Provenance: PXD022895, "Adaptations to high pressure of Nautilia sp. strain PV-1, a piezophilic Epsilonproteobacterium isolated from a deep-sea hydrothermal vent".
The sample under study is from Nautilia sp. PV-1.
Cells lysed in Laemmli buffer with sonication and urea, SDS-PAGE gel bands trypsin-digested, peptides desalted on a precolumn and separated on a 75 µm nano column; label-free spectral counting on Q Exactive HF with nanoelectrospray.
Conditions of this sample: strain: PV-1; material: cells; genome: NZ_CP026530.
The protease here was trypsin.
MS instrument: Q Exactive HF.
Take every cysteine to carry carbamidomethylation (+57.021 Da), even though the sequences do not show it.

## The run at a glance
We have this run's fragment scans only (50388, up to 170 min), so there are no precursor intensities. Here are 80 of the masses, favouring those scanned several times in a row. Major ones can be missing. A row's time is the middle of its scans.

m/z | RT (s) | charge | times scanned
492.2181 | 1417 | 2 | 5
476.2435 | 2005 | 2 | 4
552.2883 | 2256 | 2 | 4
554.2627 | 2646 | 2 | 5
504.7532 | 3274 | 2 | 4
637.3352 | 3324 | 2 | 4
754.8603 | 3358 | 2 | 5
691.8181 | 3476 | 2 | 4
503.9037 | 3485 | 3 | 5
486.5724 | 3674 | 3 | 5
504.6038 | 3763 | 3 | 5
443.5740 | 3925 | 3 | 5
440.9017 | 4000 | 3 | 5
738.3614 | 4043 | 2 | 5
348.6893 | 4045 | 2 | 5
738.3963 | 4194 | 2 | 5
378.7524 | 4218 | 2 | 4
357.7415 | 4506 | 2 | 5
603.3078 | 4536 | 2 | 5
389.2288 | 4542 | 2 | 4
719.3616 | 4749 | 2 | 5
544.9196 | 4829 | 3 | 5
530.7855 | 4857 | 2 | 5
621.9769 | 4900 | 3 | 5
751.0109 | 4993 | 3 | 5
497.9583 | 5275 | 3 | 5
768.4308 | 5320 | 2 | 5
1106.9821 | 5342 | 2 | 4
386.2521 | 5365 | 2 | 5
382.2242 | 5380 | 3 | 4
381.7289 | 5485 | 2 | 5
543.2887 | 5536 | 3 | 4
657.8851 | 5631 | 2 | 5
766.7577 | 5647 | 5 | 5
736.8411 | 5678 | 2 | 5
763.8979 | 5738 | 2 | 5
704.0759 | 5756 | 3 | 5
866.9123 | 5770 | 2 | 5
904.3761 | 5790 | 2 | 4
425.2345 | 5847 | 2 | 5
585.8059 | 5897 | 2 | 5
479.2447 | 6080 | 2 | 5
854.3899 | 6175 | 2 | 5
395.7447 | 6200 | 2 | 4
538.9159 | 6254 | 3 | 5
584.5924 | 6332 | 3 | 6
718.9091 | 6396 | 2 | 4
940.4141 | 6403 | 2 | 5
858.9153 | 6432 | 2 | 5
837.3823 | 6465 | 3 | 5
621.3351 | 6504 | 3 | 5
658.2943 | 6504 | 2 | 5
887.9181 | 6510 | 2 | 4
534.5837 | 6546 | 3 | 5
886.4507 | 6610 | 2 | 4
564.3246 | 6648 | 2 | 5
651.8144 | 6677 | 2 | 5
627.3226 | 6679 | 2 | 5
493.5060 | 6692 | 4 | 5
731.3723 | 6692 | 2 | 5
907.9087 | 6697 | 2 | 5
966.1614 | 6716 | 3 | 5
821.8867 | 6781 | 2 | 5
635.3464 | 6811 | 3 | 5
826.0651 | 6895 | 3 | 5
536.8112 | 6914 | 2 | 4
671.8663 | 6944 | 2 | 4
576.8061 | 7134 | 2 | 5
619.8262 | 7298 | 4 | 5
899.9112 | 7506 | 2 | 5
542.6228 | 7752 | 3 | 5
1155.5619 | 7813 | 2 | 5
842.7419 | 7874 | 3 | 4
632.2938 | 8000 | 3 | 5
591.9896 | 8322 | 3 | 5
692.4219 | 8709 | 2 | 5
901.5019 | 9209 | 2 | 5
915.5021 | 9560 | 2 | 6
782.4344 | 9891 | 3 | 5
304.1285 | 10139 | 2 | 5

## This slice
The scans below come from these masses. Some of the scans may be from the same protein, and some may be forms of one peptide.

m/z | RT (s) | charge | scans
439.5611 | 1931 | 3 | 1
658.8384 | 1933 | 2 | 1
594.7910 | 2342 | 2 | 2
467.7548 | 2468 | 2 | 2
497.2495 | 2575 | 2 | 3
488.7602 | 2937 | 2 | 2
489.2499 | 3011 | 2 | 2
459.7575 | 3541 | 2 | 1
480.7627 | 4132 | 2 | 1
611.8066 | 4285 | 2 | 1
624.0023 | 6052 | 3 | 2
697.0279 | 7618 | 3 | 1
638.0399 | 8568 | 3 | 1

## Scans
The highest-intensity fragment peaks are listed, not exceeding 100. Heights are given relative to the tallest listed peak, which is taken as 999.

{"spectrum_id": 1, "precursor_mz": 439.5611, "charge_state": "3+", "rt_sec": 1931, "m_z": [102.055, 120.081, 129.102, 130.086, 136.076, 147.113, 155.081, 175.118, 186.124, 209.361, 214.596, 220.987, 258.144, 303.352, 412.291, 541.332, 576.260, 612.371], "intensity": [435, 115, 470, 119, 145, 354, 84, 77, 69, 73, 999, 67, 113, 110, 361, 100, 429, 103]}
Likeliest peptide: KALVEAEGNEEK, 90%
Source protein: Elongation factor Ts (tsf, B9L8B2, Nautilia profundicola)
Marked peaks:
102.055  imm. E
129.102  y1-H2O
130.086  y1-NH3
147.113  y1
258.144  y2-H2O
412.291  b4
541.332  b5
576.260  y5
612.371  b6

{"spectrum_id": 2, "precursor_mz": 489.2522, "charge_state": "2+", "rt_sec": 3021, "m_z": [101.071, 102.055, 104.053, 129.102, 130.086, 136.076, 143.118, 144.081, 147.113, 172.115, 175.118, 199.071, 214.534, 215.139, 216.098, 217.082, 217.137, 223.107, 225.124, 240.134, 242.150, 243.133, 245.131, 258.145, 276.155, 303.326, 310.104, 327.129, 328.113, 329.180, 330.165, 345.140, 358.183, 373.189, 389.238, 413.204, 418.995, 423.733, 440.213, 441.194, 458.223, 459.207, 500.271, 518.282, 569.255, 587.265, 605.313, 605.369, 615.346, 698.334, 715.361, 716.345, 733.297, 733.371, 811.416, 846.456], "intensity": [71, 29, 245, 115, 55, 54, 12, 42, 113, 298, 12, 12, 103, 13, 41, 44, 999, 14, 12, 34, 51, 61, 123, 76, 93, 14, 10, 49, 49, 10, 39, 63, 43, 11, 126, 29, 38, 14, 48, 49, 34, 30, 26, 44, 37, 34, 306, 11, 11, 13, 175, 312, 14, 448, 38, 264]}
Likeliest peptide: MIQSELEK, 75%
Marked peaks:
101.071  imm. Q
102.055  imm. E
104.053  imm. M
129.102  y1-H2O
130.086  y1-NH3
147.113  y1
199.071  internal-SE-H2O
215.139  internal-EL-CO
216.098  internal-QS
217.082  internal-SE
217.137  a2
225.124  internal-EL-H2O
242.150  internal-IQ
243.133  internal-EL
245.131  b2
258.145  y2-H2O
276.155  y2
327.129  internal-QSE-H2O
329.180  internal-IQS
330.165  internal-SEL
345.140  internal-QSE
358.183  y6-H2O(2+)
373.189  b3
389.238  y3
423.733  y7(2+)
458.223  internal-IQSE
459.207  internal-SELE
500.271  y4-H2O
518.282  y4
605.313  y5
715.361  y6-H2O
716.345  y6-NH3
733.371  y6
846.456  y7

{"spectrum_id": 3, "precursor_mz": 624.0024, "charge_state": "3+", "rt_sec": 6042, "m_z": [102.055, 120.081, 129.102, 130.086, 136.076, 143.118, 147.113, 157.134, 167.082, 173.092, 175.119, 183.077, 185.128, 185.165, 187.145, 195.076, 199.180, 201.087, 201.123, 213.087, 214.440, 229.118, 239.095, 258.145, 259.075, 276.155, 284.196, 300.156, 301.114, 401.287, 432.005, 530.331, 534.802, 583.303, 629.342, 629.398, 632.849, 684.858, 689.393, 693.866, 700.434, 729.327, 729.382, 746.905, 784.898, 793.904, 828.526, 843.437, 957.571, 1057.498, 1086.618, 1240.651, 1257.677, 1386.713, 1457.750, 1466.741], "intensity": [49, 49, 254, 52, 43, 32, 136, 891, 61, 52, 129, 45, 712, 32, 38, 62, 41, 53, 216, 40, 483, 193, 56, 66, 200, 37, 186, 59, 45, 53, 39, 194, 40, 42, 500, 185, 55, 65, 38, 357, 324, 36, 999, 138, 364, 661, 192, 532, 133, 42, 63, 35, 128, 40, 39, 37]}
Likeliest peptide: ALVEAEGNEEKAVEILR, 99%
Source protein: Elongation factor Ts (tsf, B9L8B2, Nautilia profundicola)
Marked peaks:
102.055  imm. E
157.134  a2
173.092  internal-EA-CO
175.119  y1
183.077  internal-EA-H2O
185.128  b2
201.087  internal-EA
201.123  internal-VE-CO
229.118  internal-VE
258.145  internal-EK
284.196  b3
300.156  internal-VEA
301.114  internal-EGN
401.287  y3
530.331  y4
534.802  y9-H2O(2+)
629.342  y11(2+)
629.398  y5
684.858  y12-H2O(2+)
693.866  y12(2+)
700.434  y6
729.382  y13(2+)
784.898  y14-H2O(2+)
793.904  y14(2+)
828.526  y7
843.437  y15(2+)
957.571  y8
1086.618  y9
1240.651  y11-NH3
1257.677  y11
1386.713  y12
1457.750  y13

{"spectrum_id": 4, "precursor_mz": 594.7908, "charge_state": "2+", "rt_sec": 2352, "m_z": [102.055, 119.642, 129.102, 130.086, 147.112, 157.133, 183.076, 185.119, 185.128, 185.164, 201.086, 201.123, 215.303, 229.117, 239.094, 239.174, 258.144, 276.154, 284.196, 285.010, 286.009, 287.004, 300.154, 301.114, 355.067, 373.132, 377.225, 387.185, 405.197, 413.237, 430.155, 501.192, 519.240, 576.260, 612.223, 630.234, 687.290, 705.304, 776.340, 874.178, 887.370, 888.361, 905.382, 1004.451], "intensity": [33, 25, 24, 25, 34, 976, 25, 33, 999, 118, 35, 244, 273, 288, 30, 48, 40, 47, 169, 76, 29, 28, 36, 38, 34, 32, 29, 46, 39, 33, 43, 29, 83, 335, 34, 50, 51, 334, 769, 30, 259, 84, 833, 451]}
Relative to scan 1, the neutral mass is about 128.09 Da lighter. Shared peaks include scan 1's y1 and y5. Moved by the same mass: that scan's b4 to 284.196 (b3 here), b5 to 413.237 (b4 here).
Likeliest peptide: ALVEAEGNEEK, 99%
Source protein: Elongation factor Ts (tsf, B9L8B2, Nautilia profundicola)
Marked peaks:
102.055  imm. E
129.102  y1-H2O
130.086  y1-NH3
147.112  y1
157.133  a2
183.076  internal-EA-H2O
185.128  b2
201.086  internal-EA
201.123  internal-VE-CO
229.117  internal-VE
258.144  y2-H2O
276.154  y2
284.196  b3
300.154  internal-VEA
301.114  internal-EGN
373.132  internal-NEE
387.185  y3-H2O
405.197  y3
413.237  b4
430.155  internal-EGNE
519.240  y4
576.260  y5
687.290  y6-H2O
705.304  y6
776.340  y7
887.370  y8-H2O
888.361  y8-NH3
905.382  y8
1004.451  y9

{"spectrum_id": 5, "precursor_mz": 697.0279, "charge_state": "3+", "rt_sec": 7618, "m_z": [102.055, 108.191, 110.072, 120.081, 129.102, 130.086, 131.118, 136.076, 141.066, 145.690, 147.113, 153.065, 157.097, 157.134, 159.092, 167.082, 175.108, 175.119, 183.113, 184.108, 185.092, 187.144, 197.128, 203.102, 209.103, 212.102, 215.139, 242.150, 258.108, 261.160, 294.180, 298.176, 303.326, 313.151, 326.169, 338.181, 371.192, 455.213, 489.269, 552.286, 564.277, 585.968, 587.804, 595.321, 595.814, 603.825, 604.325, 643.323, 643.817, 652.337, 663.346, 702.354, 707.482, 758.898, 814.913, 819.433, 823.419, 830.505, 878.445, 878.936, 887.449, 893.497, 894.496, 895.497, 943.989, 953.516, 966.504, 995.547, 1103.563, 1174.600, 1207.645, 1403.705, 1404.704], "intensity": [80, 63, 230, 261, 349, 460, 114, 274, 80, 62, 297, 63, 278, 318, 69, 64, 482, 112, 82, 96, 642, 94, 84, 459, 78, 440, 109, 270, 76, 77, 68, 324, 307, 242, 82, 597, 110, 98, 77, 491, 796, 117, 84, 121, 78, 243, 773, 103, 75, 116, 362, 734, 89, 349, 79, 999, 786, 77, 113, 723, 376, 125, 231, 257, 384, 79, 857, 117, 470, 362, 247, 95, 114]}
Likeliest peptide: TTLQEITQAHFGVVPEYR, 99%
Source protein: Ribonuclease 3 (rnc, B9L7C7, Nautilia profundicola)
Marked peaks:
102.055  imm. E
110.072  imm. H
120.081  imm. F
129.102  internal-GV-CO
136.076  imm. Y
157.097  internal-GV
175.108  a2
175.119  y1
185.092  b2-H2O
187.144  internal-TL-CO
197.128  internal-VP
203.102  b2
209.103  internal-AH
215.139  internal-TL
242.150  internal-LQ
258.108  internal-QE
298.176  b3-H2O
326.169  internal-VPE
338.181  y2
371.192  internal-LQE
552.286  y9(2+)
564.277  y4
587.804  y10(2+)
643.323  y11-NH3(2+)
663.346  y5
702.354  y12(2+)
758.898  y13(2+)
814.913  y14-NH3(2+)
819.433  y7
823.419  y14(2+)
878.445  y15-H2O(2+)
878.936  y15-NH3(2+)
887.449  y15(2+)
943.989  y16(2+)
966.504  y8
1103.563  y9
1174.600  y10
1403.705  y12
1404.704  y12+i

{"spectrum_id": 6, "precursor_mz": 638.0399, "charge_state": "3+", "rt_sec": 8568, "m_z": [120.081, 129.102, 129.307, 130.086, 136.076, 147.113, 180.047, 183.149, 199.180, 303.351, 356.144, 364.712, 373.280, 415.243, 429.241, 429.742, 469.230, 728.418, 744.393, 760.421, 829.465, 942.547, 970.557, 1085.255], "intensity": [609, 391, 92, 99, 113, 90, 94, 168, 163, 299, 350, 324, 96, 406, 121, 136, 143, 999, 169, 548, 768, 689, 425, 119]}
Likeliest peptide: LLKEEFPIITPEELLK, 90%
Source protein: Ribonuclease 3 (rnc, B9L7C7, Nautilia profundicola)
Marked peaks:
120.081  imm. F
129.102  y1-H2O
130.086  y1-NH3
147.113  y1
199.180  a2
356.144  internal-PEE
364.712  y6(2+)
373.280  y3
429.241  b7(2+)
469.230  internal-PEEL
728.418  y6
760.421  b6
829.465  y7
942.547  y8
970.557  b8

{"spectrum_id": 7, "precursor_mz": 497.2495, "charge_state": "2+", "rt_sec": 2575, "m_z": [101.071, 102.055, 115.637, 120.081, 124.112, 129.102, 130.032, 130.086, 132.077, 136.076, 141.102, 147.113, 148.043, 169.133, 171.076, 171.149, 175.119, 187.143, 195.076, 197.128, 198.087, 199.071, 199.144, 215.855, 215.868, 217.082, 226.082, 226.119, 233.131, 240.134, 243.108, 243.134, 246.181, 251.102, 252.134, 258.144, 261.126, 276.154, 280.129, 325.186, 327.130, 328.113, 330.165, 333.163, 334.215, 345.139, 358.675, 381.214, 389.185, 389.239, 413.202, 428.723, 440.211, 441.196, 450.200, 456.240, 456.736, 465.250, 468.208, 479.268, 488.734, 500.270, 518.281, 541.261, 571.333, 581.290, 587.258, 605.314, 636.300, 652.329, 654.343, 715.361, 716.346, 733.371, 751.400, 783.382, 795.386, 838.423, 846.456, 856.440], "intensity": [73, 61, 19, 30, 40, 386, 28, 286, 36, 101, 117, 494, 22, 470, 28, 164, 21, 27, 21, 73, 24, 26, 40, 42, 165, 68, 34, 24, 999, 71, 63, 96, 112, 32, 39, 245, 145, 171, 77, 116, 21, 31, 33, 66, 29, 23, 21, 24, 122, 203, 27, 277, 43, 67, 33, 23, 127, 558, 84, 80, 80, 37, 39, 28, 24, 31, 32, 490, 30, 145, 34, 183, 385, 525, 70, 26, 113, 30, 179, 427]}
Likeliest peptide: M[Oxidation]IQSELEK, 75%
Marked peaks:
101.071  imm. Q
102.055  imm. E
129.102  y1-H2O
130.086  y1-NH3
147.113  y1
197.128  b2-CH4SO
199.071  internal-SE-H2O
217.082  internal-SE
233.131  a2
243.134  internal-EL
258.144  y2-H2O
261.126  b2
276.154  y2
325.186  b3-CH4SO
327.130  internal-QSE-H2O
330.165  internal-SEL
345.139  internal-QSE
358.675  y6-NH3(2+)
389.185  b3
389.239  y3
465.250  p-CH4SO(2+)
488.734  p-NH3(2+)
500.270  y4-H2O
518.281  y4
541.261  b5-CH4SO
605.314  y5
654.343  b6-CH4SO
715.361  y6-H2O
716.346  y6-NH3
733.371  y6
783.382  b7-CH4SO
846.456  y7

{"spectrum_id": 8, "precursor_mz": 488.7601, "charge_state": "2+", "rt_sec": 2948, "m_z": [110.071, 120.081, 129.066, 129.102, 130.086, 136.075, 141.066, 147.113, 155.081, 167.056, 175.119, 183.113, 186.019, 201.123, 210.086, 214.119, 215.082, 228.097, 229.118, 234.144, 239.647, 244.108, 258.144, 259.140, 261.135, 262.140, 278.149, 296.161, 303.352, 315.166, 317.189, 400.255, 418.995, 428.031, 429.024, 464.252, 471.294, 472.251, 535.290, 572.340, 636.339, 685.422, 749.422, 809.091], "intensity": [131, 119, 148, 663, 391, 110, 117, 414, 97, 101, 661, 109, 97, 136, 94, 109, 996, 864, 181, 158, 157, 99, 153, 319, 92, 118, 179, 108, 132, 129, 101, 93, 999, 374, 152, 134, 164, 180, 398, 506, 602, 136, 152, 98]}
Likeliest peptide: [Acetyl]-ANITAAM[Oxidation]VK, 99%
Source protein: Elongation factor Ts (tsf, B9L8B2, Nautilia profundicola)
Marked peaks:
129.102  y1-H2O
130.086  y1-NH3
147.113  y1
210.086  b2-H2O
228.097  b2
400.255  y4-CH4SO
464.252  y4
471.294  y5-CH4SO
535.290  y5
572.340  y6-CH4SO
636.339  y6
685.422  y7-CH4SO
749.422  y7

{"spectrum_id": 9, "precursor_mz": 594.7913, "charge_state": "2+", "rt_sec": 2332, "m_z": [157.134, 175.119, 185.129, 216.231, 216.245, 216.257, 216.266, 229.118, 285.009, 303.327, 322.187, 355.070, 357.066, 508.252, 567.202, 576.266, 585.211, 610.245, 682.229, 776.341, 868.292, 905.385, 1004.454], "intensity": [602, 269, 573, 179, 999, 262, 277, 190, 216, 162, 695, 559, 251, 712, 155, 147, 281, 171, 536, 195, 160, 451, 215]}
The same precursor as scan 4 and at about the same time. The peaks in common include scan 4's b2, y5, y7, y8 and y9.
Likeliest peptide: ALVEAEGNEEK, 90%
Source protein: Elongation factor Ts (tsf, B9L8B2, Nautilia profundicola)
Marked peaks:
157.134  a2
185.129  b2
576.266  y5
776.341  y7
905.385  y8
1004.454  y9

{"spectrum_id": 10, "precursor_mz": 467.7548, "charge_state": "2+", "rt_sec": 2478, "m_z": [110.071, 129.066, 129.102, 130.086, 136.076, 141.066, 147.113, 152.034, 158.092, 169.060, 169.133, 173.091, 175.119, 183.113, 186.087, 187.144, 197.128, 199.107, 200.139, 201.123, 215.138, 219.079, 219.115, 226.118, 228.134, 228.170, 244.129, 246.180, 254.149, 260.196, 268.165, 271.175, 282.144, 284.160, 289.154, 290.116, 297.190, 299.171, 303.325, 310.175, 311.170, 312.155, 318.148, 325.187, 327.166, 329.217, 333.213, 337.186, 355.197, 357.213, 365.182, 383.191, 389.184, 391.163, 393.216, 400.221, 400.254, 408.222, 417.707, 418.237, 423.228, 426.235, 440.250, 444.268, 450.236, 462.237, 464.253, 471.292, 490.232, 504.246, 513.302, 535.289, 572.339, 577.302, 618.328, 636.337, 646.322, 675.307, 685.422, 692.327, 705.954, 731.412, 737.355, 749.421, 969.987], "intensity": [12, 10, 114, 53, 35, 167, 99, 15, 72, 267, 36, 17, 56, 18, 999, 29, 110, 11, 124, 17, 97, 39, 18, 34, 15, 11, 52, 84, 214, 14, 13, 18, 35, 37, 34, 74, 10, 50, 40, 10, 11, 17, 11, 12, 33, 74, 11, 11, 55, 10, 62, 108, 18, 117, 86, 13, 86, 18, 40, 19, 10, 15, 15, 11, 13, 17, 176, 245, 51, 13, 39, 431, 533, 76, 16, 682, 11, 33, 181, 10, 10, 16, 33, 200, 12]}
Relative to scan 8, this peptide measures about 42.01 Da lighter. Shared peaks include scan 8's y1, y4, y5, y6 and y7. Shifted by that mass: that scan's b2 to 186.087.
Likeliest peptide: ANITAAM[Oxidation]VK, 99%
Source protein: Elongation factor Ts (tsf, B9L8B2, Nautilia profundicola)
Marked peaks:
129.102  y1-H2O
130.086  y1-NH3
147.113  y1
158.092  a2
169.060  b2-NH3
173.091  internal-TA
186.087  b2
187.144  internal-IT-CO
197.128  internal-IT-H2O
200.139  internal-NI-CO
215.138  internal-IT
219.079  internal-AM[Oxidation]
226.118  internal-TAA-H2O
228.134  internal-NI
228.170  y2-H2O
244.129  internal-TAA
246.180  y2
271.175  a3
282.144  b3-NH3
290.116  internal-AAM[Oxidation]
299.171  b3
318.148  internal-AM[Oxidation]V
329.217  y3-CH4SO
357.213  internal-ITAA
383.191  b4-NH3
389.184  internal-AAM[Oxidation]V
391.163  internal-TAAM[Oxidation]
393.216  y3
400.221  b4
400.254  y4-CH4SO
423.228  y8-H2O(2+)
464.253  y4
471.292  y5-CH4SO
535.289  y5
572.339  y6-CH4SO
618.328  y6-H2O
636.337  y6
685.422  y7-CH4SO
731.412  y7-H2O
749.421  y7

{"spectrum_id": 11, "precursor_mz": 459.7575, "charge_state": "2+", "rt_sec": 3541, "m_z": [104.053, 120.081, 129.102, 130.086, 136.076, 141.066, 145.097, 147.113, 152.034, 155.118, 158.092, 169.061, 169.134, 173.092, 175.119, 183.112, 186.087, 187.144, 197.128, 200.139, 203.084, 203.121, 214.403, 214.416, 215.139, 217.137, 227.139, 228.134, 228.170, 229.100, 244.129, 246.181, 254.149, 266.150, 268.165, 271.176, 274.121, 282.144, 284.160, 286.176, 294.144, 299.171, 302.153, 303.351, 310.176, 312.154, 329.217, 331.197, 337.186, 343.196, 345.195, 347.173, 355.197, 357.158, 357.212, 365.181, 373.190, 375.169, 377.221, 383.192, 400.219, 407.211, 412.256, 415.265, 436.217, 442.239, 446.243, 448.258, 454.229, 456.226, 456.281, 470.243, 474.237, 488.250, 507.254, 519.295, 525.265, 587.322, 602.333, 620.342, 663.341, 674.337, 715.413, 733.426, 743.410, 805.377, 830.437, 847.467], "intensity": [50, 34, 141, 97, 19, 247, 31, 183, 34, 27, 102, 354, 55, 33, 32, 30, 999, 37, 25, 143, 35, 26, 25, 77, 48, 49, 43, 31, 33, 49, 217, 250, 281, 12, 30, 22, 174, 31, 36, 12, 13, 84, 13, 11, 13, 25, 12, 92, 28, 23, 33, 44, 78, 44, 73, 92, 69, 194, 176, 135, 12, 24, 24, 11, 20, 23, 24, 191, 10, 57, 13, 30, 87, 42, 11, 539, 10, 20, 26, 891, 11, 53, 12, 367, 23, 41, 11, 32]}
Compared with scan 10, the neutral mass is about 15.99 Da lighter. Recurring here: that scan's b2, b3, b4, y1 and y2. Shifted by that mass: that scan's y3 to 377.221, y4 to 448.258, y5 to 519.295, y6 to 620.342, y7 to 733.426.
Likeliest peptide: ANITAAMVK, 99%
Source protein: Elongation factor Ts (tsf, B9L8B2, Nautilia profundicola)
Marked peaks:
104.053  imm. M
129.102  y1-H2O
130.086  y1-NH3
145.097  internal-TA-CO
147.113  y1
158.092  a2
169.061  b2-NH3
173.092  internal-TA
186.087  b2
187.144  internal-IT-CO
197.128  internal-IT-H2O
200.139  internal-NI-CO
203.084  internal-AM
215.139  internal-IT
228.134  internal-NI
228.170  y2-H2O
244.129  internal-TAA
246.181  y2
268.165  internal-ITA-H2O
271.176  a3
274.121  internal-AAM
282.144  b3-NH3
286.176  internal-ITA
299.171  b3
302.153  internal-AMV
357.212  internal-ITAA
373.190  internal-AAMV
375.169  internal-TAAM
377.221  y3
383.192  b4-NH3
400.219  b4
448.258  y4
454.229  b5-NH3
519.295  y5
525.265  b6-NH3
602.333  y6-H2O
620.342  y6
715.413  y7-H2O
733.426  y7
830.437  y8-NH3
847.467  y8

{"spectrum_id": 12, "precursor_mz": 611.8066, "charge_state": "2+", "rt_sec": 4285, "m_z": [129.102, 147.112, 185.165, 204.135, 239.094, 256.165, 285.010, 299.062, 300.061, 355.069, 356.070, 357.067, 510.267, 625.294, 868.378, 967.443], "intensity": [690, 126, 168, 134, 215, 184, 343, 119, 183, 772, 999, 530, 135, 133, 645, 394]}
Likeliest peptide: AALVNEDSFTR, 90%
Source protein: Ribonuclease 3 (rnc, B9L7C7, Nautilia profundicola)
Marked peaks:
256.165  b3
510.267  y4
625.294  y5
868.378  y7
967.443  y8

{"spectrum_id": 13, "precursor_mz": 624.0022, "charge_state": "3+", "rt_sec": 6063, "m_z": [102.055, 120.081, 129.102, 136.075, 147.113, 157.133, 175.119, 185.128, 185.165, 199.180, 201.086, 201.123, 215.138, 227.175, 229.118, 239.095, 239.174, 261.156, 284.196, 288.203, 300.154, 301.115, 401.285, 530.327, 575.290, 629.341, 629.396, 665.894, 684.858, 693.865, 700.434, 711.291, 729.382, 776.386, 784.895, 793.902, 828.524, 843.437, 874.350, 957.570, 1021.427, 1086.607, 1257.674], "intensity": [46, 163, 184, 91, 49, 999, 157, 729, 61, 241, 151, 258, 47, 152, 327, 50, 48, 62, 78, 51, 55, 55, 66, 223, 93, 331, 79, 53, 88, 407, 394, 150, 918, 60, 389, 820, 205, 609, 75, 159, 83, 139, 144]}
The same precursor as scan 3 and at about the same time. The peaks in common include that scan's y8, y9, y11, y11(2+), y12(2+), y13(2+), y14(2+) and y15(2+).
Likeliest peptide: ALVEAEGNEEKAVEILR, 99%
Source protein: Elongation factor Ts (tsf, B9L8B2, Nautilia profundicola)
Marked peaks:
102.055  imm. E
157.133  a2
175.119  y1
185.128  b2
199.180  internal-IL-CO
201.086  internal-EA
201.123  internal-VE-CO
227.175  internal-IL
229.118  internal-VE
284.196  b3
288.203  y2
300.154  internal-VEA
301.115  internal-EGN
401.285  y3
530.327  y4
629.341  y11(2+)
629.396  y5
684.858  y12-H2O(2+)
693.865  y12(2+)
700.434  y6
729.382  y13(2+)
784.895  y14-H2O(2+)
793.902  y14(2+)
828.524  y7
843.437  y15(2+)
957.570  y8
1086.607  y9
1257.674  y11

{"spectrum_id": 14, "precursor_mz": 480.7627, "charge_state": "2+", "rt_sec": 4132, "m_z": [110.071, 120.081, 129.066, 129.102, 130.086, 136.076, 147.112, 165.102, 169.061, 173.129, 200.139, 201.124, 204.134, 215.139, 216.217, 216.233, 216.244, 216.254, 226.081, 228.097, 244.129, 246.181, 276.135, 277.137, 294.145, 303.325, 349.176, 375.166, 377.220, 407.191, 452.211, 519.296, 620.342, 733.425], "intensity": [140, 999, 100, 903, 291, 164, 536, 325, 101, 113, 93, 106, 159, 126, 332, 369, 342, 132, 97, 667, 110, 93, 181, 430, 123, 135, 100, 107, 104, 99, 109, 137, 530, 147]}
Relative to scan 8, the neutral mass is about 15.99 Da lighter. Shared peaks include scan 8's b2 and y1. Moved by the same mass: scan 8's y5 to 519.296, y6 to 620.342, y7 to 733.425.
Likeliest peptide: [Acetyl]-ANITAAMVK, 99%
Source protein: Elongation factor Ts (tsf, B9L8B2, Nautilia profundicola)
Marked peaks:
129.102  y1-H2O
130.086  y1-NH3
147.112  y1
228.097  b2
244.129  internal-TAA
246.181  y2
375.166  internal-TAAM
377.220  y3
519.296  y5
620.342  y6
733.425  y7

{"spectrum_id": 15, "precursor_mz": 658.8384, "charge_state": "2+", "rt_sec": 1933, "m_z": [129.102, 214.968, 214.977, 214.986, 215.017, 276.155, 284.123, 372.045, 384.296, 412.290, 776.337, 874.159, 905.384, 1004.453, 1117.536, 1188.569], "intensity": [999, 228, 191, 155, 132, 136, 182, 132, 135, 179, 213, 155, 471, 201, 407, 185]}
Against scan 9, the neutral mass is about 128.09 Da heavier. Recurring here: scan 9's y7, y8 and y9.
Likeliest peptide: KALVEAEGNEEK, 99%
Source protein: Elongation factor Ts (tsf, B9L8B2, Nautilia profundicola)
Marked peaks:
129.102  y1-H2O
276.155  y2
384.296  a4
412.290  b4
776.337  y7
905.384  y8
1004.453  y9
1117.536  y10
1188.569  y11

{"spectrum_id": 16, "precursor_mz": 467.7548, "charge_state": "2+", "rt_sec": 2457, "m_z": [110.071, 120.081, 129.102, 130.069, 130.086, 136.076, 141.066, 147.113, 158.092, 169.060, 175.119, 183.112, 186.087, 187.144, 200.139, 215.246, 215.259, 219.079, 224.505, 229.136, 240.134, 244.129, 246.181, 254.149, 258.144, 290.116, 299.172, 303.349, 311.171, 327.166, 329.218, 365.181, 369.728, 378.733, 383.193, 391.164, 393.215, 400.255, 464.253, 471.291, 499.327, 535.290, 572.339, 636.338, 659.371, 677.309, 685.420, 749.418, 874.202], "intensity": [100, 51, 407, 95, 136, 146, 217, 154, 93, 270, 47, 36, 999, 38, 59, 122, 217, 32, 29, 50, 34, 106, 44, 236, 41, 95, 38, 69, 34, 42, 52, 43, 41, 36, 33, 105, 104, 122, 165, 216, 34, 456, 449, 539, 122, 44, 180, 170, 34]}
The same precursor as scan 10 and at about the same time. Shared peaks include that scan's b3, y1, y2, y3, y4, y5, y6 and y7.
Likeliest peptide: ANITAAM[Oxidation]VK, 99%
Source protein: Elongation factor Ts (tsf, B9L8B2, Nautilia profundicola)
Marked peaks:
129.102  y1-H2O
130.086  y1-NH3
147.113  y1
158.092  a2
169.060  b2-NH3
186.087  b2
219.079  internal-AM[Oxidation]
244.129  internal-TAA
246.181  y2
290.116  internal-AAM[Oxidation]
299.172  b3
329.218  y3-CH4SO
383.193  b4-NH3
391.164  internal-TAAM[Oxidation]
393.215  y3
400.255  y4-CH4SO
464.253  y4
471.291  y5-CH4SO
535.290  y5
572.339  y6-CH4SO
636.338  y6
685.420  y7-CH4SO
749.418  y7

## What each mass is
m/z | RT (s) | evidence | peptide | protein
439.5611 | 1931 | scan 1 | KALVEAEGNEEK | tsf
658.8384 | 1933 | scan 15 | KALVEAEGNEEK | tsf
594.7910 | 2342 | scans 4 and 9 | ALVEAEGNEEK | tsf
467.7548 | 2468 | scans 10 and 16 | ANITAAM[Oxidation]VK | tsf
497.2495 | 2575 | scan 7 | M[Oxidation]IQSELEK (uncertain) | -
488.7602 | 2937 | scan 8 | [Acetyl]-ANITAAM[Oxidation]VK | tsf
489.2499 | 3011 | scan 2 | MIQSELEK (uncertain) | -
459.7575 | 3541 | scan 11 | ANITAAMVK | tsf
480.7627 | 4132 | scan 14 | [Acetyl]-ANITAAMVK | tsf
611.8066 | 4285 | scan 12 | AALVNEDSFTR | rnc
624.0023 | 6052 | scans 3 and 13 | ALVEAEGNEEKAVEILR | tsf
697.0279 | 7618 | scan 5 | TTLQEITQAHFGVVPEYR | rnc
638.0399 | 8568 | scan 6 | LLKEEFPIITPEELLK | rnc

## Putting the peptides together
- Scans 1, 3, 4, 8, 9, 10, 11, 13, 14, 15 and 16: 4 peptides of Elongation factor Ts (tsf, B9L8B2, Nautilia profundicola). These scans cover residues 2-10 and 25-42 of its 307 residues.
- Scans 5, 6 and 12: 3 peptides of Ribonuclease 3 (rnc, B9L7C7, Nautilia profundicola). These scans cover residues 71-81, 137-152 and 156-173 of its 226 residues.